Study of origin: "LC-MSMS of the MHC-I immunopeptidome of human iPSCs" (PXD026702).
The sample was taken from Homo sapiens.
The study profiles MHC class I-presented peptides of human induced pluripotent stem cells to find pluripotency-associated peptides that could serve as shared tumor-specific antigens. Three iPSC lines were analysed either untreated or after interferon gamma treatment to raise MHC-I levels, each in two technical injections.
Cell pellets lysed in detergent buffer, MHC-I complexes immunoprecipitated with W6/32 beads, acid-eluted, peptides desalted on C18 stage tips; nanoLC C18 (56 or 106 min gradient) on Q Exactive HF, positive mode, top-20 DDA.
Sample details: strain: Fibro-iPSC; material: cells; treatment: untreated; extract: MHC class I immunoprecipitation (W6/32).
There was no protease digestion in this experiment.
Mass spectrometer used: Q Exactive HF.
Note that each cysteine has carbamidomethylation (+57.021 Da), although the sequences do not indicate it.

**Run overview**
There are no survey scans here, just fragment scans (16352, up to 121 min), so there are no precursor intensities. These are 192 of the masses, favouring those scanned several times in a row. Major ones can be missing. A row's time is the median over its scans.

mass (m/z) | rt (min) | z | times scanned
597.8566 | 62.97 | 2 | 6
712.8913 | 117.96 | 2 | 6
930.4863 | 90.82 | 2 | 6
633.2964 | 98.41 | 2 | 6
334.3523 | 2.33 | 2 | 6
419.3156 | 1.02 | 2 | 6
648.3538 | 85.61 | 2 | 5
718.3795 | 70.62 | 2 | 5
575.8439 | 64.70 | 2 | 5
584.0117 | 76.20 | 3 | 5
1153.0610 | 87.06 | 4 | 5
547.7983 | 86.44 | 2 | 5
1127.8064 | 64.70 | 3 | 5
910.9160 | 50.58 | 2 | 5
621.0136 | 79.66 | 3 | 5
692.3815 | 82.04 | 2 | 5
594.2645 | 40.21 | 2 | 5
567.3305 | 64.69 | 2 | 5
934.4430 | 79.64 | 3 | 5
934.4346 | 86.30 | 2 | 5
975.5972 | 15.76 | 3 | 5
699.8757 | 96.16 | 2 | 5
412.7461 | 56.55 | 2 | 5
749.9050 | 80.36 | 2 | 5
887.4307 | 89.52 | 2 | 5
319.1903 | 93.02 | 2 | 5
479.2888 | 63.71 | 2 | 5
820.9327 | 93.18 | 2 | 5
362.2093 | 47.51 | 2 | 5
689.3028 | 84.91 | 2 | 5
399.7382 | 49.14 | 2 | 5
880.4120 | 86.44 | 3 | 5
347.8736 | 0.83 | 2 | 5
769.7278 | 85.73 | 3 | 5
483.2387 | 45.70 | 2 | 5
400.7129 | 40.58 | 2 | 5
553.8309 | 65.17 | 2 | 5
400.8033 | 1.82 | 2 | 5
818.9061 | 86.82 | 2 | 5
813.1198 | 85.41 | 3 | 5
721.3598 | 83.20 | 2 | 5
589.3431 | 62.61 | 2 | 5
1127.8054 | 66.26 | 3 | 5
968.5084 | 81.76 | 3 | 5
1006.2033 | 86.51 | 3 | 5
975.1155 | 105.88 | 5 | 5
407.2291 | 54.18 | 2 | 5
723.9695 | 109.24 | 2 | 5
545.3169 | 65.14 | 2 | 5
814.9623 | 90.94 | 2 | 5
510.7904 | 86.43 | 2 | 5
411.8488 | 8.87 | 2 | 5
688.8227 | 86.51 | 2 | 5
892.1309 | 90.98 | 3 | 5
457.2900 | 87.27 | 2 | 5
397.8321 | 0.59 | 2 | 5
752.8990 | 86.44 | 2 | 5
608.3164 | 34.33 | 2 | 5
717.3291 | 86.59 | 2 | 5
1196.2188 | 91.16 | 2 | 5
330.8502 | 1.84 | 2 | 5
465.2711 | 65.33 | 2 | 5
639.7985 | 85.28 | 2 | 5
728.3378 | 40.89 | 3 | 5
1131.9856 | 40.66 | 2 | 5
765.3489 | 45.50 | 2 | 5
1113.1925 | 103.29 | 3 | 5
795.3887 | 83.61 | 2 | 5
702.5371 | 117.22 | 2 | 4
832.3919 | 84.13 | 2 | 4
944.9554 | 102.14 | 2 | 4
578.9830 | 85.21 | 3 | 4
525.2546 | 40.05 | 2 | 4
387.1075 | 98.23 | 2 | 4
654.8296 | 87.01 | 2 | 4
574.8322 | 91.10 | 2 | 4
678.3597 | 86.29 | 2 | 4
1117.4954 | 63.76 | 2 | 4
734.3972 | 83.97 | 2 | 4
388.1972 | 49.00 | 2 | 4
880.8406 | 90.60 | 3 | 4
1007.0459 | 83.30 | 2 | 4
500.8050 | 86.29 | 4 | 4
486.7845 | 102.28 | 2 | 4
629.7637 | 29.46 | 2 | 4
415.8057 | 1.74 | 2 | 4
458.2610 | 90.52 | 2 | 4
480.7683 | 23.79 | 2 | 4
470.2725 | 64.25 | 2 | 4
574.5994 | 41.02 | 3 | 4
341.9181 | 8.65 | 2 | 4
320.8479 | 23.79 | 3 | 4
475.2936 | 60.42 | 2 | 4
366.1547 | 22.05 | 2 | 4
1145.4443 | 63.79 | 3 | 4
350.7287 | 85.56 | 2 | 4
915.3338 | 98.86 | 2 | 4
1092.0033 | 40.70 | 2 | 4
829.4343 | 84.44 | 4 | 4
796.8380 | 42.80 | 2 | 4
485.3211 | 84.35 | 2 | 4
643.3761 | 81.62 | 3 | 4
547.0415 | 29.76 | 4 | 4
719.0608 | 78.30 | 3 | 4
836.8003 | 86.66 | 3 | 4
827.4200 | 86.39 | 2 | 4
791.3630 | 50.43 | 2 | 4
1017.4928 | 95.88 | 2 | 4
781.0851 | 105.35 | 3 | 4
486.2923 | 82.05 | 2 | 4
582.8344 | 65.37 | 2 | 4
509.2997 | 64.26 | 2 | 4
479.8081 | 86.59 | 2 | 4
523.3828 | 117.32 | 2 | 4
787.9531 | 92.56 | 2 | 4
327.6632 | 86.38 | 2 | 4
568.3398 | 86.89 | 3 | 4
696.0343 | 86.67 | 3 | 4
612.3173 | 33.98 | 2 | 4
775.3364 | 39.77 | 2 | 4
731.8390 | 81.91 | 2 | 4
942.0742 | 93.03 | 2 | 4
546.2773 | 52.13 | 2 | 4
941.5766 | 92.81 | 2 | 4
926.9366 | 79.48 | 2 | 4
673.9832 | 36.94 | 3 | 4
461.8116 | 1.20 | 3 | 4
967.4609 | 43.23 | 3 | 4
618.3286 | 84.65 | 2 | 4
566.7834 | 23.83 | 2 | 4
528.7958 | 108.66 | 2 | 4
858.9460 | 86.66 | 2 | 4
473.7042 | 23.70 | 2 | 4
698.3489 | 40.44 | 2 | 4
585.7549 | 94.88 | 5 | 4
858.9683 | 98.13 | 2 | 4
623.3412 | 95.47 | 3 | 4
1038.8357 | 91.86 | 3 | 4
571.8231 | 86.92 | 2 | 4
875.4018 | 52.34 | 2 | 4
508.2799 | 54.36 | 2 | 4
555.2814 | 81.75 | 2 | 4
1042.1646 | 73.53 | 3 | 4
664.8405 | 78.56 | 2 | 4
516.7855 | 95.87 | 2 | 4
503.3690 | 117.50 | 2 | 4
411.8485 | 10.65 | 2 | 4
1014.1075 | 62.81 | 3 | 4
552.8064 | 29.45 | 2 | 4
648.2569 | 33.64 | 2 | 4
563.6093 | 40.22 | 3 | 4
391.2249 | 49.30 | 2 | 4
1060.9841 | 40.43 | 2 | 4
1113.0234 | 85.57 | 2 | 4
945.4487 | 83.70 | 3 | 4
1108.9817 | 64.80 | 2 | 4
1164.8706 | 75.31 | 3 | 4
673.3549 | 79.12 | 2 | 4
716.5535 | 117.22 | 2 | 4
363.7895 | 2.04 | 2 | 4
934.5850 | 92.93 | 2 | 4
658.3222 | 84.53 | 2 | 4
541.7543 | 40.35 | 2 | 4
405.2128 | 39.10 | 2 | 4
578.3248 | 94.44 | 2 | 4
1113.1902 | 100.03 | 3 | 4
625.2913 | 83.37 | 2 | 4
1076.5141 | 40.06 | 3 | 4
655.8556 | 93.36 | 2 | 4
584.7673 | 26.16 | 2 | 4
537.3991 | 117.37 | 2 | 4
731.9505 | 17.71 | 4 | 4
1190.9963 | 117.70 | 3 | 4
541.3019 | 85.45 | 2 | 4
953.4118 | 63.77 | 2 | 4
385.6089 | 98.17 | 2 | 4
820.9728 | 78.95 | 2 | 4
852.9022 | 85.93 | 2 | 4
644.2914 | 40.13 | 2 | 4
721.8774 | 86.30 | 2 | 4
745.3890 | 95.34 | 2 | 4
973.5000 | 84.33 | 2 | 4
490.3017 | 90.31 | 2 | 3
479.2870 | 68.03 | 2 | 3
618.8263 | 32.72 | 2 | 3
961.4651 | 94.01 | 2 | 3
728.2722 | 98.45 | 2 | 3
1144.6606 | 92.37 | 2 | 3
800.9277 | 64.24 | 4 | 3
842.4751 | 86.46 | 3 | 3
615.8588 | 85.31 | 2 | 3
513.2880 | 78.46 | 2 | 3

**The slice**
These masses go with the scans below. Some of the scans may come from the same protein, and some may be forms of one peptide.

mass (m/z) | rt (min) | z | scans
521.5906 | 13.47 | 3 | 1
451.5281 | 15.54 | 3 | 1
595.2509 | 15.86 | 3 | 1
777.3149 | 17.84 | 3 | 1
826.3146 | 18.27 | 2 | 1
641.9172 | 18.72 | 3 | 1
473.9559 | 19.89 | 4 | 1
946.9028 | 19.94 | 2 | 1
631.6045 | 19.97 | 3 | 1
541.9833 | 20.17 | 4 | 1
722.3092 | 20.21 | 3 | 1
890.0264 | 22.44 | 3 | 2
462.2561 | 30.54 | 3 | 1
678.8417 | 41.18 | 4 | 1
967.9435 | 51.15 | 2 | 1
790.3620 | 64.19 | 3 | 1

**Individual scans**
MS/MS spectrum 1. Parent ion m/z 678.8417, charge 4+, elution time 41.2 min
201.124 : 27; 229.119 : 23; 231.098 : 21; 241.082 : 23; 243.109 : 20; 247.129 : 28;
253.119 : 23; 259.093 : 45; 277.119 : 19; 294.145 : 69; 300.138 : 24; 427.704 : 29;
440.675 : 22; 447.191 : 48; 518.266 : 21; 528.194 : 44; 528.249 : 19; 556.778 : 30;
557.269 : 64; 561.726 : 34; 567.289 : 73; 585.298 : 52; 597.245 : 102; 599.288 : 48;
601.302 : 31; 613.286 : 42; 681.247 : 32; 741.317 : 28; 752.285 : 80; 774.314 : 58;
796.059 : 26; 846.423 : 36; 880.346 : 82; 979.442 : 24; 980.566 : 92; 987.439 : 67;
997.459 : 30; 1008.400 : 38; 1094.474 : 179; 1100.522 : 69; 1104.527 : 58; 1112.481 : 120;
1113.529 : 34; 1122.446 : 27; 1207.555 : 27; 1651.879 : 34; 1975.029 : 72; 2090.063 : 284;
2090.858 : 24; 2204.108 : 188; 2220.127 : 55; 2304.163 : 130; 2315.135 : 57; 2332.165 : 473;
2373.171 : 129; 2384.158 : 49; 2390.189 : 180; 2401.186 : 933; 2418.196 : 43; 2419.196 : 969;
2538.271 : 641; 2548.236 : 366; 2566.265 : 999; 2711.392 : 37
Peptide: KERVVRPDSELGERPPEDNQSFQ
Estimated confidence: 90%
Source protein: Reticulocalbin-1 (RCN1, Q15293)
Identified fragments: 294.15: y2 +FQ; 1100.52: y19++; 980.57: b8; 1651.88: b14; 1975.03: b17 +PPE; 2090.06: b18 +D; 2204.11: b19 +N; 2332.17: b20 +Q; 2419.20: b21 +S; 2566.27: b22 +F; 277.12: y2-NH3; 2315.14: b20-NH3; 2401.19: b21-H2O; 2548.24: b22-H2O; 2304.16: a20; 2538.27: a22; 243.11: int NQ

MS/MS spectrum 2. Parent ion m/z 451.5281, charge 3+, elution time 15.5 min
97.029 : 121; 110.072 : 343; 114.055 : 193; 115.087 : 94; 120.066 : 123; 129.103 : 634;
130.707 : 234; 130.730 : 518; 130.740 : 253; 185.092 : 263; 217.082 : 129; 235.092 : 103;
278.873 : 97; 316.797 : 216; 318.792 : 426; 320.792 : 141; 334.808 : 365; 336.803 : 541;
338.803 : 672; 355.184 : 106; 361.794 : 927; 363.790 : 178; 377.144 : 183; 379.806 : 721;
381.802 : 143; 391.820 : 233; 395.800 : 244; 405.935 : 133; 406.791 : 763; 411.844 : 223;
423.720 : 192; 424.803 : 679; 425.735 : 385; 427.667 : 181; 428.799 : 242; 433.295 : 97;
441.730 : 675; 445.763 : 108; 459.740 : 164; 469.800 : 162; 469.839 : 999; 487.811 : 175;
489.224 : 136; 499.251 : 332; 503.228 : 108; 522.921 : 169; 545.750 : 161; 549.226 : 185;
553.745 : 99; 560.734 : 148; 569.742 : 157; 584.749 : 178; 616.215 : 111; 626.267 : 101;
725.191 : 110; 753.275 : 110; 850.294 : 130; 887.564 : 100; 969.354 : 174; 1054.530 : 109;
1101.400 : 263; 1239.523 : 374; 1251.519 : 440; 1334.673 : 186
Peptide: (ac)-AAAKDTHEDHDT
Estimated confidence: 99%
Source protein: Ran-specific GTPase-activating protein (RANBP1, P43487)
Identified fragments: 120.07: y1 +T; 235.09: y2 +D; 616.22: y5 +EDH; 753.28: y6 +H; 377.14: y6++; 427.67: y7++ +T; 969.35: y8 +D; 549.23: y9++ +K; 584.75: y10++ +A; 1239.52: y11 +A; 114.06: b1 +(ac)-A; 185.09: b2 +A; 499.25: b5 +AKD; 217.08: y2-H2O; 110.07: imm H

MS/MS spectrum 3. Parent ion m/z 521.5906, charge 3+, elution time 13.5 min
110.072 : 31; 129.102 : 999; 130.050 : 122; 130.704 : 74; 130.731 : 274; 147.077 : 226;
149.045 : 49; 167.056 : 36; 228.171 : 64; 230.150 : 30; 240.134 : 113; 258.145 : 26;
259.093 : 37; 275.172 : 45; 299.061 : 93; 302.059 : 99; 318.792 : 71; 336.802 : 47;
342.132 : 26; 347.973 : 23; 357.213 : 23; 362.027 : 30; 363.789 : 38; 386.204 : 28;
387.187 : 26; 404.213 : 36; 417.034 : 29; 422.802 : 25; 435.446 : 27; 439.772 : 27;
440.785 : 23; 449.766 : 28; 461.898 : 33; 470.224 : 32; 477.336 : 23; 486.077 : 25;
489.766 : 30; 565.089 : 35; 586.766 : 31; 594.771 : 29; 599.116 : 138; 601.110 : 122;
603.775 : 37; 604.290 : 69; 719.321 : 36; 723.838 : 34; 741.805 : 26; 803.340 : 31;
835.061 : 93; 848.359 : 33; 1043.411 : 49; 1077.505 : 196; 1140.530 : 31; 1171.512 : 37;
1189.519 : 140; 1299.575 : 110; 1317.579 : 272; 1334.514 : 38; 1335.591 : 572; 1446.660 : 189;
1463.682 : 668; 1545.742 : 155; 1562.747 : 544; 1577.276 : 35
Peptide: VKEETKEDAEEKQ
Estimated confidence: 99%
Source protein: Ran-specific GTPase-activating protein (RANBP1, P43487)
Identified fragments: 147.08: y1 +Q; 275.17: y2 +K; 404.21: y3 +E; 604.29: y5 +AE; 719.32: y6 +D; 848.36: y7 +E; 1077.51: y9 +TK; 603.78: y10++ +E; 1335.59: y11 +E; 1463.68: y12 +K; 228.17: b2 +VK; 357.21: b3 +E; 130.05: y1-NH3; 258.15: y2-NH3; 386.20: y3-H2O; 387.19: y3-NH3; 1189.52: y10-NH3; 594.77: y10-H2O++; 1317.58: y11-H2O; 1446.66: y12-NH3; 723.84: y12-NH3++; 1562.75: prec; 230.15: int TK; 259.09: int EE

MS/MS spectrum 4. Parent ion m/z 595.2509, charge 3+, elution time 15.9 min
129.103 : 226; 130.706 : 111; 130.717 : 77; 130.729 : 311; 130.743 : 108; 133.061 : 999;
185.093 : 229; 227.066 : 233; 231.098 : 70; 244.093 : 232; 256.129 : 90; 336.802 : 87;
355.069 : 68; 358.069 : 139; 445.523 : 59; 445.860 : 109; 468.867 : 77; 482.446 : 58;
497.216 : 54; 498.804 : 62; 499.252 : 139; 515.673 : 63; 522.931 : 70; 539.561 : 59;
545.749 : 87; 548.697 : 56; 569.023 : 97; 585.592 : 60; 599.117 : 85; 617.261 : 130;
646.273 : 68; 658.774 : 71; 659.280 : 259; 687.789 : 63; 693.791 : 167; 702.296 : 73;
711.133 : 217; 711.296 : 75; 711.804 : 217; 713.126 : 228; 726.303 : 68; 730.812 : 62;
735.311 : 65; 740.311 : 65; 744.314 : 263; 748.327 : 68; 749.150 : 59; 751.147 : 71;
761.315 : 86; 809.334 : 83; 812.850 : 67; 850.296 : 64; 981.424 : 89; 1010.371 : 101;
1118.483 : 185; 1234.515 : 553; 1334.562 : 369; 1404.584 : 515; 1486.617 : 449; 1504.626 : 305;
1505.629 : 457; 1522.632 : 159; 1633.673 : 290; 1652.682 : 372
Peptide: (ac)-AAAKDTHEDHDTSTEN
Estimated confidence: 99%
Source protein: Ran-specific GTPase-activating protein (RANBP1, P43487)
Identified fragments: 133.06: y1 +N; 185.09: b2 +(ac)-AA; 256.13: b3 +A; 499.25: b5 +KD; 981.42: b9; 1118.48: b10 +H; 617.26: b11++ +D; 1334.56: b12 +T; 711.30: b13++ +S; 1522.63: b14 +T; 244.09: y2-H2O; 1652.68: y15-H2O; 658.77: b12-H2O++; 702.30: b13-H2O++; 1504.63: b14-H2O; 1505.63: b14-NH3; 1633.67: b15-H2O; 231.10: int TE

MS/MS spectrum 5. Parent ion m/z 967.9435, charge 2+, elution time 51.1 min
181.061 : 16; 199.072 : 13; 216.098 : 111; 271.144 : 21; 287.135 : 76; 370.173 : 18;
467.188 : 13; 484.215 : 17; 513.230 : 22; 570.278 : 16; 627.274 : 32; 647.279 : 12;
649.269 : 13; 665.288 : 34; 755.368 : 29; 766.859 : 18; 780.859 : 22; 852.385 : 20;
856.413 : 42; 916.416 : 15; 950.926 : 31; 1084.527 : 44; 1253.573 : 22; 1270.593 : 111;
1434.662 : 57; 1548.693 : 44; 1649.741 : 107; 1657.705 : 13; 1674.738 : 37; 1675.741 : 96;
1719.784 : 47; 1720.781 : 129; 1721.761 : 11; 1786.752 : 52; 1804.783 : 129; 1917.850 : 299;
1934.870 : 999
Peptide: SQATNYGEDLTKNHDEL
Estimated confidence: 99%
Source protein: Reticulocalbin-1 (RCN1, Q15293)
Identified fragments: 513.23: y4; 627.27: y5 +N; 755.37: y6 +K; 856.41: y7 +T; 1084.53: y9 +DL; 1270.59: y11 +GE; 1719.78: y15; 216.10: b2 +SQ; 287.14: b3 +A; 665.29: b6 +TNY; 1674.74: b15; 1253.57: y11-NH3; 199.07: b2-NH3; 370.17: b4-H2O; 484.22: b5-H2O; 647.28: b6-H2O; 1657.71: b15-NH3; 1786.75: b16-NH3; 1934.87: prec

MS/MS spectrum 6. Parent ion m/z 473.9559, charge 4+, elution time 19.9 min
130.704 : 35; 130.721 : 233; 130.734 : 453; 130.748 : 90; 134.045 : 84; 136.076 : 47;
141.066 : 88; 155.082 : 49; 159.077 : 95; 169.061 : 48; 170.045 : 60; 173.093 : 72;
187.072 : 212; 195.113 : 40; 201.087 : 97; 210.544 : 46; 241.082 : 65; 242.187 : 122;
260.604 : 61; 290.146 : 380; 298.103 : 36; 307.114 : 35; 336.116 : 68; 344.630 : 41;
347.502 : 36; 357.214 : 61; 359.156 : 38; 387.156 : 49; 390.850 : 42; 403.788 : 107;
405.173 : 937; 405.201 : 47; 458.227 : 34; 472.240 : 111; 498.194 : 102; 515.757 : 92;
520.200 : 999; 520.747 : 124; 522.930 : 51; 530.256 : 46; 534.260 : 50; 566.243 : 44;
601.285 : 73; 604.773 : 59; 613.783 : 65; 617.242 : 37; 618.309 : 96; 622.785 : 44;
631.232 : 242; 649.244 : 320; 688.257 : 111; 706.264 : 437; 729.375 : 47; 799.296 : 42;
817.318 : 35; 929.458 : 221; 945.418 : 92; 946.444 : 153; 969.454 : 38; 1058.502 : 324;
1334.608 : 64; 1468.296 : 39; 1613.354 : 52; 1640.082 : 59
Peptide: IKDDEKEAEEGEDDRD
Estimated confidence: 99%
Source protein: Heterogeneous nuclear ribonucleoproteins C1/C2 (HNRNPC, P07910) (or a close relative)
Identified fragments: 134.05: y1 +D; 290.15: y2 +R; 405.17: y3 +D; 520.20: y4 +D; 260.60: y4++; 649.24: y5 +E; 706.26: y6 +G; 242.19: b2 +IK; 357.21: b3 +D; 472.24: b4 +D; 601.29: b5 +E; 729.38: b6 +K; 929.46: b8 +EA; 1058.50: b9 +E; 622.79: b11++ +EG; 631.23: y5-H2O; 688.26: y6-H2O; 344.63: y6-H2O++; 520.75: b9-H2O++; 613.78: b11-H2O++; 159.08: int EG-CO; 169.06: int EG-H2O; 173.09: int EA-CO; 187.07: int EG; 201.09: int EA; 359.16: int KDD; 458.23: int EKEA

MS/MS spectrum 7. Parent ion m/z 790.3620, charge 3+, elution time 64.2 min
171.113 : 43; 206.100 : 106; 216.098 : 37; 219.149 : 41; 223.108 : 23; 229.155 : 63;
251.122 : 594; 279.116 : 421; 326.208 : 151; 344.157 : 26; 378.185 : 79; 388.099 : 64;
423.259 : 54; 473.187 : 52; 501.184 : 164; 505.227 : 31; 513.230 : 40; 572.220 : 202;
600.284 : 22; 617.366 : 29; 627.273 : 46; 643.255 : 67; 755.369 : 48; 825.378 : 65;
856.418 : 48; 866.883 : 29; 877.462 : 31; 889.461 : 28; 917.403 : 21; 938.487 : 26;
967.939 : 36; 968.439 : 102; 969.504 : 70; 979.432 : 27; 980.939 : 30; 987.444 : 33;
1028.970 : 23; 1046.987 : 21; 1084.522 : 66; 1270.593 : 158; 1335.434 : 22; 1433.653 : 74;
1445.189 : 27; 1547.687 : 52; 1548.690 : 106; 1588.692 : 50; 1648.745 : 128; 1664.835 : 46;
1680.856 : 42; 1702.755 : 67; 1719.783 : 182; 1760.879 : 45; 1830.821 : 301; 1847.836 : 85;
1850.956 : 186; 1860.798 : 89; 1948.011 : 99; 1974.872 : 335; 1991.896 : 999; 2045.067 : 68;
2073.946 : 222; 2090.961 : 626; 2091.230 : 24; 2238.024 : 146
Compared with scan 5, this peptide measures about 434.19 Da heavier. The peaks in common include that scan's y4, y5, y6, y7, y9, y11 and y15.
Peptide: MFVGSQATNYGEDLTKNHDEL
Estimated confidence: 99%
Source protein: Reticulocalbin-1 (RCN1, Q15293)
Identified fragments: 513.23: y4; 627.27: y5 +N; 755.37: y6 +K; 856.42: y7 +T; 969.50: y8 +L; 1084.52: y9 +D; 1270.59: y11 +GE; 1433.65: y12 +Y; 1547.69: y13 +N; 1648.75: y14 +T; 1719.78: y15 +A; 1847.84: y16 +Q; 967.94: y17++ +S; 1991.90: y18 +G; 2090.96: y19 +V; 2238.02: y20 +F; 279.12: b2 +MF; 378.19: b3 +V; 1702.76: y15-NH3; 1830.82: y16-NH3; 1974.87: y18-NH3; 987.44: y18-H2O++; 2073.95: y19-NH3; 251.12: a2; 216.10: int SQ; 344.16: int GSQA

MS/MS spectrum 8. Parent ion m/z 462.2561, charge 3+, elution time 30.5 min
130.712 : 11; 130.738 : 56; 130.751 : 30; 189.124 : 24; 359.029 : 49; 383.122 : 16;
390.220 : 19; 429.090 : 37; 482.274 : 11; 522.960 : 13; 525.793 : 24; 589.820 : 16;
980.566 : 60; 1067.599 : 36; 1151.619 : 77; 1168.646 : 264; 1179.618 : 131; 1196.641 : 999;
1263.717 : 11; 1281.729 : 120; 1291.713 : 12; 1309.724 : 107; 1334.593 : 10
Peptide: KERVVRPDSELG
Estimated confidence: 90%
Source protein: Reticulocalbin-1 (RCN1, Q15293)
Identified fragments: 189.12: y2 +LG; 980.57: b8; 1067.60: b9 +S; 1196.64: b10 +E; 1309.72: b11 +L; 482.27: b8-NH3++; 525.79: b9-NH3++; 1179.62: b10-NH3; 589.82: b10-H2O++; 1291.71: b11-H2O; 1168.65: a10; 1281.73: a11

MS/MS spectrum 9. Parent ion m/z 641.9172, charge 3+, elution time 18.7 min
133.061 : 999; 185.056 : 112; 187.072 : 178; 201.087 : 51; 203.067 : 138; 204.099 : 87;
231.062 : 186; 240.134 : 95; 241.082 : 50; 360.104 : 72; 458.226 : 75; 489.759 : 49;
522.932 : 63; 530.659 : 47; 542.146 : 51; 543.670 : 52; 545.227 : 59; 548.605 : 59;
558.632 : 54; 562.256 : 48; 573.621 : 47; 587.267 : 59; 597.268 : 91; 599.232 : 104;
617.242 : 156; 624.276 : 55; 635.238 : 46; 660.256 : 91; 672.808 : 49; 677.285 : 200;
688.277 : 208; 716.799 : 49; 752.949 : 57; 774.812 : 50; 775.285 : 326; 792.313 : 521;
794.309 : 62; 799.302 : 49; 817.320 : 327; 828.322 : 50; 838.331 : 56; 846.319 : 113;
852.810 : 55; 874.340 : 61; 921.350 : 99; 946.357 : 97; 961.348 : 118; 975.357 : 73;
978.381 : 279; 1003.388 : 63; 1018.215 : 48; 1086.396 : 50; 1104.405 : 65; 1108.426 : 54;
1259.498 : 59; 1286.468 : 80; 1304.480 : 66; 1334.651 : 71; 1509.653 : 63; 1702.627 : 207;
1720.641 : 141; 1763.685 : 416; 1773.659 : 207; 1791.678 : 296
Peptide: DDEKEAEEGEDDRDSAN
Estimated confidence: 99%
Source protein: Heterogeneous nuclear ribonucleoproteins C1/C2 (HNRNPC, P07910)
Identified fragments: 133.06: y1 +N; 204.10: y2 +A; 562.26: y5 +RDS; 677.29: y6 +D; 792.31: y7 +D; 921.35: y8 +E; 978.38: y9 +G; 231.06: b2 +DD; 360.10: b3 +E; 617.24: b5 +KE; 688.28: b6 +A; 817.32: b7 +E; 946.36: b8 +E; 1003.39: b9 +G; 1720.64: b15; 1791.68: b16 +A; 187.07: y2-NH3; 545.23: y5-NH3; 660.26: y6-NH3; 775.29: y7-NH3; 961.35: y9-NH3; 838.33: y15-H2O++; 599.23: b5-H2O; 799.30: b7-H2O; 1702.63: b15-H2O; 1773.66: b16-H2O; 203.07: a2; 1763.69: a16; 201.09: int EA; 458.23: int EKEA

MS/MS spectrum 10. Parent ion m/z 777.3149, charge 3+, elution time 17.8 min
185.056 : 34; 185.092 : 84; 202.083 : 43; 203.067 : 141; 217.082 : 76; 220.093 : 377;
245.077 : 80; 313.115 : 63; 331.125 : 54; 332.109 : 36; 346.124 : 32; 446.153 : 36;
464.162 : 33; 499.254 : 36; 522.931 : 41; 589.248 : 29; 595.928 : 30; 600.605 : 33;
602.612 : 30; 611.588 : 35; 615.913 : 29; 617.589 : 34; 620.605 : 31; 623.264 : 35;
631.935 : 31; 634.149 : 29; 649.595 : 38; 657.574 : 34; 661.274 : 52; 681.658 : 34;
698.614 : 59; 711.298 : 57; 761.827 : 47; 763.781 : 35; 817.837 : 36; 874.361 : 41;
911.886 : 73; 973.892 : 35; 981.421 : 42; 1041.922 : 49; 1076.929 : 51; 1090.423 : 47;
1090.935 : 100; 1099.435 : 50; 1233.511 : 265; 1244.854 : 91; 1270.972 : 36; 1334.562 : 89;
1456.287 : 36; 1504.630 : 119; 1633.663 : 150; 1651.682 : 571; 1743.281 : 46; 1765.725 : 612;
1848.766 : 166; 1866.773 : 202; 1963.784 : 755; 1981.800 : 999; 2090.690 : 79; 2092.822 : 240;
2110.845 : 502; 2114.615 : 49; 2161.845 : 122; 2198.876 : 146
Relative to scan 4, this peptide measures about 546.19 Da heavier. Recurring here: scan 4's b2, b5, b9, b12 and b13++.
Peptide: (ac)-AAAKDTHEDHDTSTENTDESN
Estimated confidence: 99%
Source protein: Ran-specific GTPase-activating protein (RANBP1, P43487)
Identified fragments: 220.09: y2 +SN; 464.16: y4 +DE; 185.09: b2 +(ac)-AA; 499.25: b5 +AKD; 981.42: b9; 1233.51: b11 +HD; 1334.56: b12 +T; 711.30: b13++ +S; 761.83: b14++ +T; 1651.68: b15 +E; 1765.73: b16 +N; 1866.77: b17 +T; 1981.80: b18 +D; 2110.85: b19 +E; 1099.44: b20++ +S; 202.08: y2-H2O; 203.07: y2-NH3; 331.13: y3-H2O; 332.11: y3-NH3; 446.15: y4-H2O; 2198.88: y20-H2O; 1504.63: b14-H2O; 1633.66: b15-H2O; 817.84: b15-NH3++; 874.36: b16-H2O++; 1848.77: b17-H2O; 1963.78: b18-H2O; 2092.82: b19-H2O; 1090.42: b20-H2O++; 1090.94: b20-NH3++; 217.08: int DT; 245.08: int ED; 346.12: int TDE

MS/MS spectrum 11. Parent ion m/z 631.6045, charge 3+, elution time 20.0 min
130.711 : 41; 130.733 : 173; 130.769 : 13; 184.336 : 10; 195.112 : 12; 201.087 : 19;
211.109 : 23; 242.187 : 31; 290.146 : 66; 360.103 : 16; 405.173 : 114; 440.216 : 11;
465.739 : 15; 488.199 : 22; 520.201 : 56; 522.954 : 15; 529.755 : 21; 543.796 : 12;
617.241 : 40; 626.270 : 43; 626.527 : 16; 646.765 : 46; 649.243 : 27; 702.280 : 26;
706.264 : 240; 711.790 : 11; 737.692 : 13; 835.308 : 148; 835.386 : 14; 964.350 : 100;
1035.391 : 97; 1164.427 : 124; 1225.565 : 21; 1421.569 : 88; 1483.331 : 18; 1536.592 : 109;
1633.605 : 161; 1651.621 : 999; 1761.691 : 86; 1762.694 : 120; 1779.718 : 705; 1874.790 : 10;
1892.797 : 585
The same neutral mass as scan 6, at another charge and at about the same time. Shared peaks include that scan's b2, y2, y3, y4, y5 and y6.
Peptide: IKDDEKEAEEGEDDRD
Estimated confidence: 99%
Source protein: Heterogeneous nuclear ribonucleoproteins C1/C2 (HNRNPC, P07910) (or a close relative)
Identified fragments: 290.15: y2 +RD; 405.17: y3 +D; 520.20: y4 +D; 649.24: y5 +E; 706.26: y6 +G; 835.31: y7 +E; 964.35: y8 +E; 1035.39: y9 +A; 1164.43: y10 +E; 646.77: y11++ +K; 1421.57: y12 +E; 1536.59: y13 +D; 1651.62: y14 +D; 1779.72: y15 +K; 242.19: b2 +IK; 529.76: b9++; 702.28: y12-H2O++; 1633.61: y14-H2O; 1762.69: y15-NH3; 1892.80: prec; 201.09: int EA; 360.10: int DDE; 488.20: int KDDE

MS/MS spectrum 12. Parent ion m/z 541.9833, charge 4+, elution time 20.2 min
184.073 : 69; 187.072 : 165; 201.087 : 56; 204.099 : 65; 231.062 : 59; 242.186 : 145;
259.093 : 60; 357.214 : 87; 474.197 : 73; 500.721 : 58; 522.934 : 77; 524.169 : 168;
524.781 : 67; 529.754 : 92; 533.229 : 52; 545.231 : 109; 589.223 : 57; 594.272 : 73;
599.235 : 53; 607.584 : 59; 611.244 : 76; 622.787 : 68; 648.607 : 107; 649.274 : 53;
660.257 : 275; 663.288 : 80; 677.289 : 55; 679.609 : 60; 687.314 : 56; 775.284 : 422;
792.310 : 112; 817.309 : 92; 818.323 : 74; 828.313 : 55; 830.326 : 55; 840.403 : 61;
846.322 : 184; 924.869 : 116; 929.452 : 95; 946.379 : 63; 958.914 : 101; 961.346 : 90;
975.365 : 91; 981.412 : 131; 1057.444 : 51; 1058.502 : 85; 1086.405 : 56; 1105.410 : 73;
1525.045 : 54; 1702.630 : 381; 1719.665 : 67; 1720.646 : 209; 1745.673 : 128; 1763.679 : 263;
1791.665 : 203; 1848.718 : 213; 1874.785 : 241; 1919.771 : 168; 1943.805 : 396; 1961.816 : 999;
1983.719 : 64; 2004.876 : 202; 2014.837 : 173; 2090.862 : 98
Relative to scan 9, the neutral mass is about 241.17 Da heavier. Shared peaks include that scan's y2, y6 and y7. Shifted by that mass: scan 9's b6 to 929.45 (b8 here), b7 to 1058.50 (b9 here), b15 to 1961.82 (b17 here).
Peptide: IKDDEKEAEEGEDDRDSAN
Estimated confidence: 99%
Source protein: Heterogeneous nuclear ribonucleoproteins C1/C2 (HNRNPC, P07910)
Identified fragments: 204.10: y2 +AN; 677.29: y6; 792.31: y7 +D; 242.19: b2 +IK; 357.21: b3 +D; 929.45: b8; 1058.50: b9 +E; 529.75: b9++; 594.27: b10++ +E; 622.79: b11++ +G; 687.31: b12++ +E; 1874.79: b16; 1961.82: b17 +S; 981.41: b17++; 187.07: y2-NH3; 545.23: y5-NH3; 660.26: y6-NH3; 775.28: y7-NH3; 961.35: y9-NH3; 1791.67: y16-NH3; 840.40: b7-H2O; 1943.81: b17-H2O; 2014.84: b18-H2O; 201.09: int EA; 231.06: int DD; 259.09: int EE; 474.20: int DRDS

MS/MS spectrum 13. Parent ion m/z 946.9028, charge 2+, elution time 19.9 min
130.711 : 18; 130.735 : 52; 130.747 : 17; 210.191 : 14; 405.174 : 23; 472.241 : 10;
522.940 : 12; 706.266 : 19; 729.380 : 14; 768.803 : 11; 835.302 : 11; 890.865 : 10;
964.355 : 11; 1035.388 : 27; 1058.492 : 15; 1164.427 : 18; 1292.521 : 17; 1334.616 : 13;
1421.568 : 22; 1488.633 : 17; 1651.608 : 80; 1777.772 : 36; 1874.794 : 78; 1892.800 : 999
The same neutral mass as scan 11, in a different charge state and at about the same time. The peaks in common include scan 11's y3, y6, y7, y8, y9, y10, y12 and y14.
Peptide: IKDDEKEAEEGEDDRD
Estimated confidence: 99%
Source protein: Heterogeneous nuclear ribonucleoproteins C1/C2 (HNRNPC, P07910) (or a close relative)
Identified fragments: 405.17: y3 +DRD; 706.27: y6 +GED; 835.30: y7 +E; 964.36: y8 +E; 1035.39: y9 +A; 1164.43: y10 +E; 1292.52: y11 +K; 1421.57: y12 +E; 768.80: y13++ +D; 1651.61: y14 +D; 472.24: b4; 729.38: b6 +EK; 1058.49: b9 +EAE; 1488.63: b13; 1892.80: prec

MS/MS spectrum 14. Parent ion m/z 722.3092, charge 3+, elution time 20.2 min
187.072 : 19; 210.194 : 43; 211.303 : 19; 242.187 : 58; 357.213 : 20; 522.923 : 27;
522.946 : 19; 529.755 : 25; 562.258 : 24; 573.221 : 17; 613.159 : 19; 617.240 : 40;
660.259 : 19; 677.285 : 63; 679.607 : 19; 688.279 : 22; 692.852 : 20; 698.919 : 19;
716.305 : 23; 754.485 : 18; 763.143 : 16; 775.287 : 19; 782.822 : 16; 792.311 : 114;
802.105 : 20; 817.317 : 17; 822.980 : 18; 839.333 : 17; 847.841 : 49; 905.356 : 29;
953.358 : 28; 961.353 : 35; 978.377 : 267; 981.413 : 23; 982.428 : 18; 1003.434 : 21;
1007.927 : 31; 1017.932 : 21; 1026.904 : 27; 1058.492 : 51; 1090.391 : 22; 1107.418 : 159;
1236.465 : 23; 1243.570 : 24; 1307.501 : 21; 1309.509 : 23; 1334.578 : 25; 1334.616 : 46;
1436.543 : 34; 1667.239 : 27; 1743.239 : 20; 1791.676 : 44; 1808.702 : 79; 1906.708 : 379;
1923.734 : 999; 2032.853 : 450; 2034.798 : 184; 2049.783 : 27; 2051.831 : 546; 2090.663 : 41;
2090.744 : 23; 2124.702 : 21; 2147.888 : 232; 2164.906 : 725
Same neutral mass as scan 12, in a different charge state and at about the same time. The peaks in common include that scan's b2, b3, b9, b9++, b17++, y6 and y7.
Peptide: IKDDEKEAEEGEDDRDSAN
Estimated confidence: 99%
Source protein: Heterogeneous nuclear ribonucleoproteins C1/C2 (HNRNPC, P07910)
Identified fragments: 562.26: y5; 677.29: y6 +D; 792.31: y7 +D; 978.38: y9 +GE; 1107.42: y10 +E; 1236.47: y11 +E; 1307.50: y12 +A; 1436.54: y13 +E; 782.82: y14++ +K; 1808.70: y16 +DE; 1923.73: y17 +D; 2051.83: y18 +K; 242.19: b2 +IK; 357.21: b3 +D; 1058.49: b9; 529.76: b9++; 981.41: b17++; 2032.85: b18 +A; 187.07: y2-NH3; 660.26: y6-NH3; 775.29: y7-NH3; 961.35: y9-NH3; 1090.39: y10-NH3; 1791.68: y16-NH3; 1906.71: y17-NH3; 953.36: y17-H2O++; 2034.80: y18-NH3; 1007.93: b18-H2O++; 716.31: prec-H2O+++; 2164.91: prec

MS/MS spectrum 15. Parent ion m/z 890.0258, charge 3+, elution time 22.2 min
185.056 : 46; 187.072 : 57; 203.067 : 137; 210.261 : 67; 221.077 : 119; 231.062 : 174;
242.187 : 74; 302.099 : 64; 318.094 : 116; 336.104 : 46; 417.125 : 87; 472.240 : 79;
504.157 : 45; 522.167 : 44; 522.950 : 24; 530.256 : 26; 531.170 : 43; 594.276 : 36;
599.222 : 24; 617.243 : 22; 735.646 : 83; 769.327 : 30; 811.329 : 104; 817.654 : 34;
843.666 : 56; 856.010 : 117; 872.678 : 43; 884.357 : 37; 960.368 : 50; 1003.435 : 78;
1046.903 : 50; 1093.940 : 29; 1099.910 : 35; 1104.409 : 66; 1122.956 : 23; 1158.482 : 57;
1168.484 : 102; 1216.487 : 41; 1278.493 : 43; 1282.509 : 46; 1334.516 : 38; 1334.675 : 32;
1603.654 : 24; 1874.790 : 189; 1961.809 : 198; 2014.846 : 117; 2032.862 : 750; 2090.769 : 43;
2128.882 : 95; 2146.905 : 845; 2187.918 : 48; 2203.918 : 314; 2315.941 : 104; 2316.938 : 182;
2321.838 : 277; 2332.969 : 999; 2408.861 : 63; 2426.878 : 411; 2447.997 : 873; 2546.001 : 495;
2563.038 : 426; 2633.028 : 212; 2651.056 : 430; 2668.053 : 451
Compared with scan 14, this peptide measures about 503.15 Da heavier. Shared peaks include scan 14's b2 and b18. Shifted by that mass: that scan's y17 to 2426.88 (y22 here).
Peptide: IKDDEKEAEEGEDDRDSANGEDDS
Estimated confidence: 99%
Source protein: Heterogeneous nuclear ribonucleoproteins C1/C2 (HNRNPC, P07910)
Identified fragments: 221.08: y2 +DS; 336.10: y3 +D; 522.17: y5 +GE; 2426.88: y22; 242.19: b2 +IK; 472.24: b4 +DD; 594.28: b10++; 1603.65: b14; 1874.79: b16 +RD; 1961.81: b17 +S; 2032.86: b18 +A; 2146.91: b19 +N; 2203.92: b20 +G; 2332.97: b21 +E; 2448.00: b22 +D; 2563.04: b23 +D; 203.07: y2-H2O; 318.09: y3-H2O; 504.16: y5-H2O; 2408.86: y22-H2O; 2014.85: b18-H2O; 2128.88: b19-H2O; 2315.94: b21-NH3; 1158.48: b21-NH3++; 2546.00: b23-NH3; 884.36: prec-NH3+++; 2668.05: prec; 187.07: int EG; 231.06: int DD; 302.10: int GED; 417.13: int GEDD; 2316.94: b21-NH3 iso1

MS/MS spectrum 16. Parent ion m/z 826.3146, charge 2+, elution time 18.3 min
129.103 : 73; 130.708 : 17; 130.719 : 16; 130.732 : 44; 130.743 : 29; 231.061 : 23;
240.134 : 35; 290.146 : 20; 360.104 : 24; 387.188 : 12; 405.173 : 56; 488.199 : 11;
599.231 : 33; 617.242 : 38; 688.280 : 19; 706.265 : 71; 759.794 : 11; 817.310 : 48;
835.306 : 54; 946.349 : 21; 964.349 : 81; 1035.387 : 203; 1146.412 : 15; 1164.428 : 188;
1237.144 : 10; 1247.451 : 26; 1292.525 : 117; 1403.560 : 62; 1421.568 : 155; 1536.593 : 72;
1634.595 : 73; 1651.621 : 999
Against scan 13, the neutral mass is about 241.18 Da lighter. The peaks in common include scan 13's y3, y6, y7, y8, y9, y10, y11 and y12. Shifted by that mass: scan 13's b4 to 231.06 (b2 here), b6 to 488.20 (b4 here), b13 to 1247.45 (b11 here).
Peptide: DDEKEAEEGEDDRD
Estimated confidence: 99%
Source protein: Heterogeneous nuclear ribonucleoproteins C1/C2 (HNRNPC, P07910) (or a close relative)
Identified fragments: 290.15: y2 +RD; 405.17: y3 +D; 706.27: y6 +GED; 835.31: y7 +E; 964.35: y8 +E; 1035.39: y9 +A; 1164.43: y10 +E; 1292.53: y11 +K; 1421.57: y12 +E; 1536.59: y13 +D; 231.06: b2 +DD; 360.10: b3 +E; 488.20: b4 +K; 617.24: b5 +E; 688.28: b6 +A; 1247.45: b11; 759.79: b13++ +DR; 1146.41: y10-H2O; 1403.56: y12-H2O; 599.23: b5-H2O; 1651.62: prec; 387.19: int EKE

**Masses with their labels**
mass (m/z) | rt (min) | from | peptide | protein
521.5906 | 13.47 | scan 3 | VKEETKEDAEEKQ | RANBP1
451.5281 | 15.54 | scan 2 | (ac)-AAAKDTHEDHDT | RANBP1
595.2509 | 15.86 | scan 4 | (ac)-AAAKDTHEDHDTSTEN | RANBP1
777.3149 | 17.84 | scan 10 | (ac)-AAAKDTHEDHDTSTENTDESN | RANBP1
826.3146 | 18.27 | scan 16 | DDEKEAEEGEDDRD | HNRNPC (or a close relative)
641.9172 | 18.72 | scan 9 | DDEKEAEEGEDDRDSAN | HNRNPC
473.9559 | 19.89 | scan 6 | IKDDEKEAEEGEDDRD | HNRNPC (or a close relative)
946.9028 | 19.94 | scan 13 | IKDDEKEAEEGEDDRD | HNRNPC (or a close relative)
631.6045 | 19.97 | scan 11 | IKDDEKEAEEGEDDRD | HNRNPC (or a close relative)
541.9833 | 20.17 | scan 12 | IKDDEKEAEEGEDDRDSAN | HNRNPC
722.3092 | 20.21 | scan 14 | IKDDEKEAEEGEDDRDSAN | HNRNPC
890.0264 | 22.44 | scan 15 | IKDDEKEAEEGEDDRDSANGEDDS | HNRNPC
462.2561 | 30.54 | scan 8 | KERVVRPDSELG | RCN1
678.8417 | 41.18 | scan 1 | KERVVRPDSELGERPPEDNQSFQ | RCN1
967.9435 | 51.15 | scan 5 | SQATNYGEDLTKNHDEL | RCN1
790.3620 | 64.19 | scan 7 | MFVGSQATNYGEDLTKNHDEL | RCN1

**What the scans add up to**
- Scans 1, 5, 7 and 8: 4 peptides of Reticulocalbin-1 (RCN1, Q15293). These scans cover residues 35-57 and 311-331 of its 331 residues.
- Scans 2, 3, 4 and 10: 4 peptides of Ran-specific GTPase-activating protein (RANBP1, P43487). These scans cover residues 2-22 and 189-201 of its 201 residues.
- Scans 6, 9, 11, 12, 13, 14, 15 and 16: 5 peptides of Heterogeneous nuclear ribonucleoproteins C1/C2 (HNRNPC, P07910). These scans cover residues 283-306 of its 306 residues. 2 of the peptides could also come from a close relative.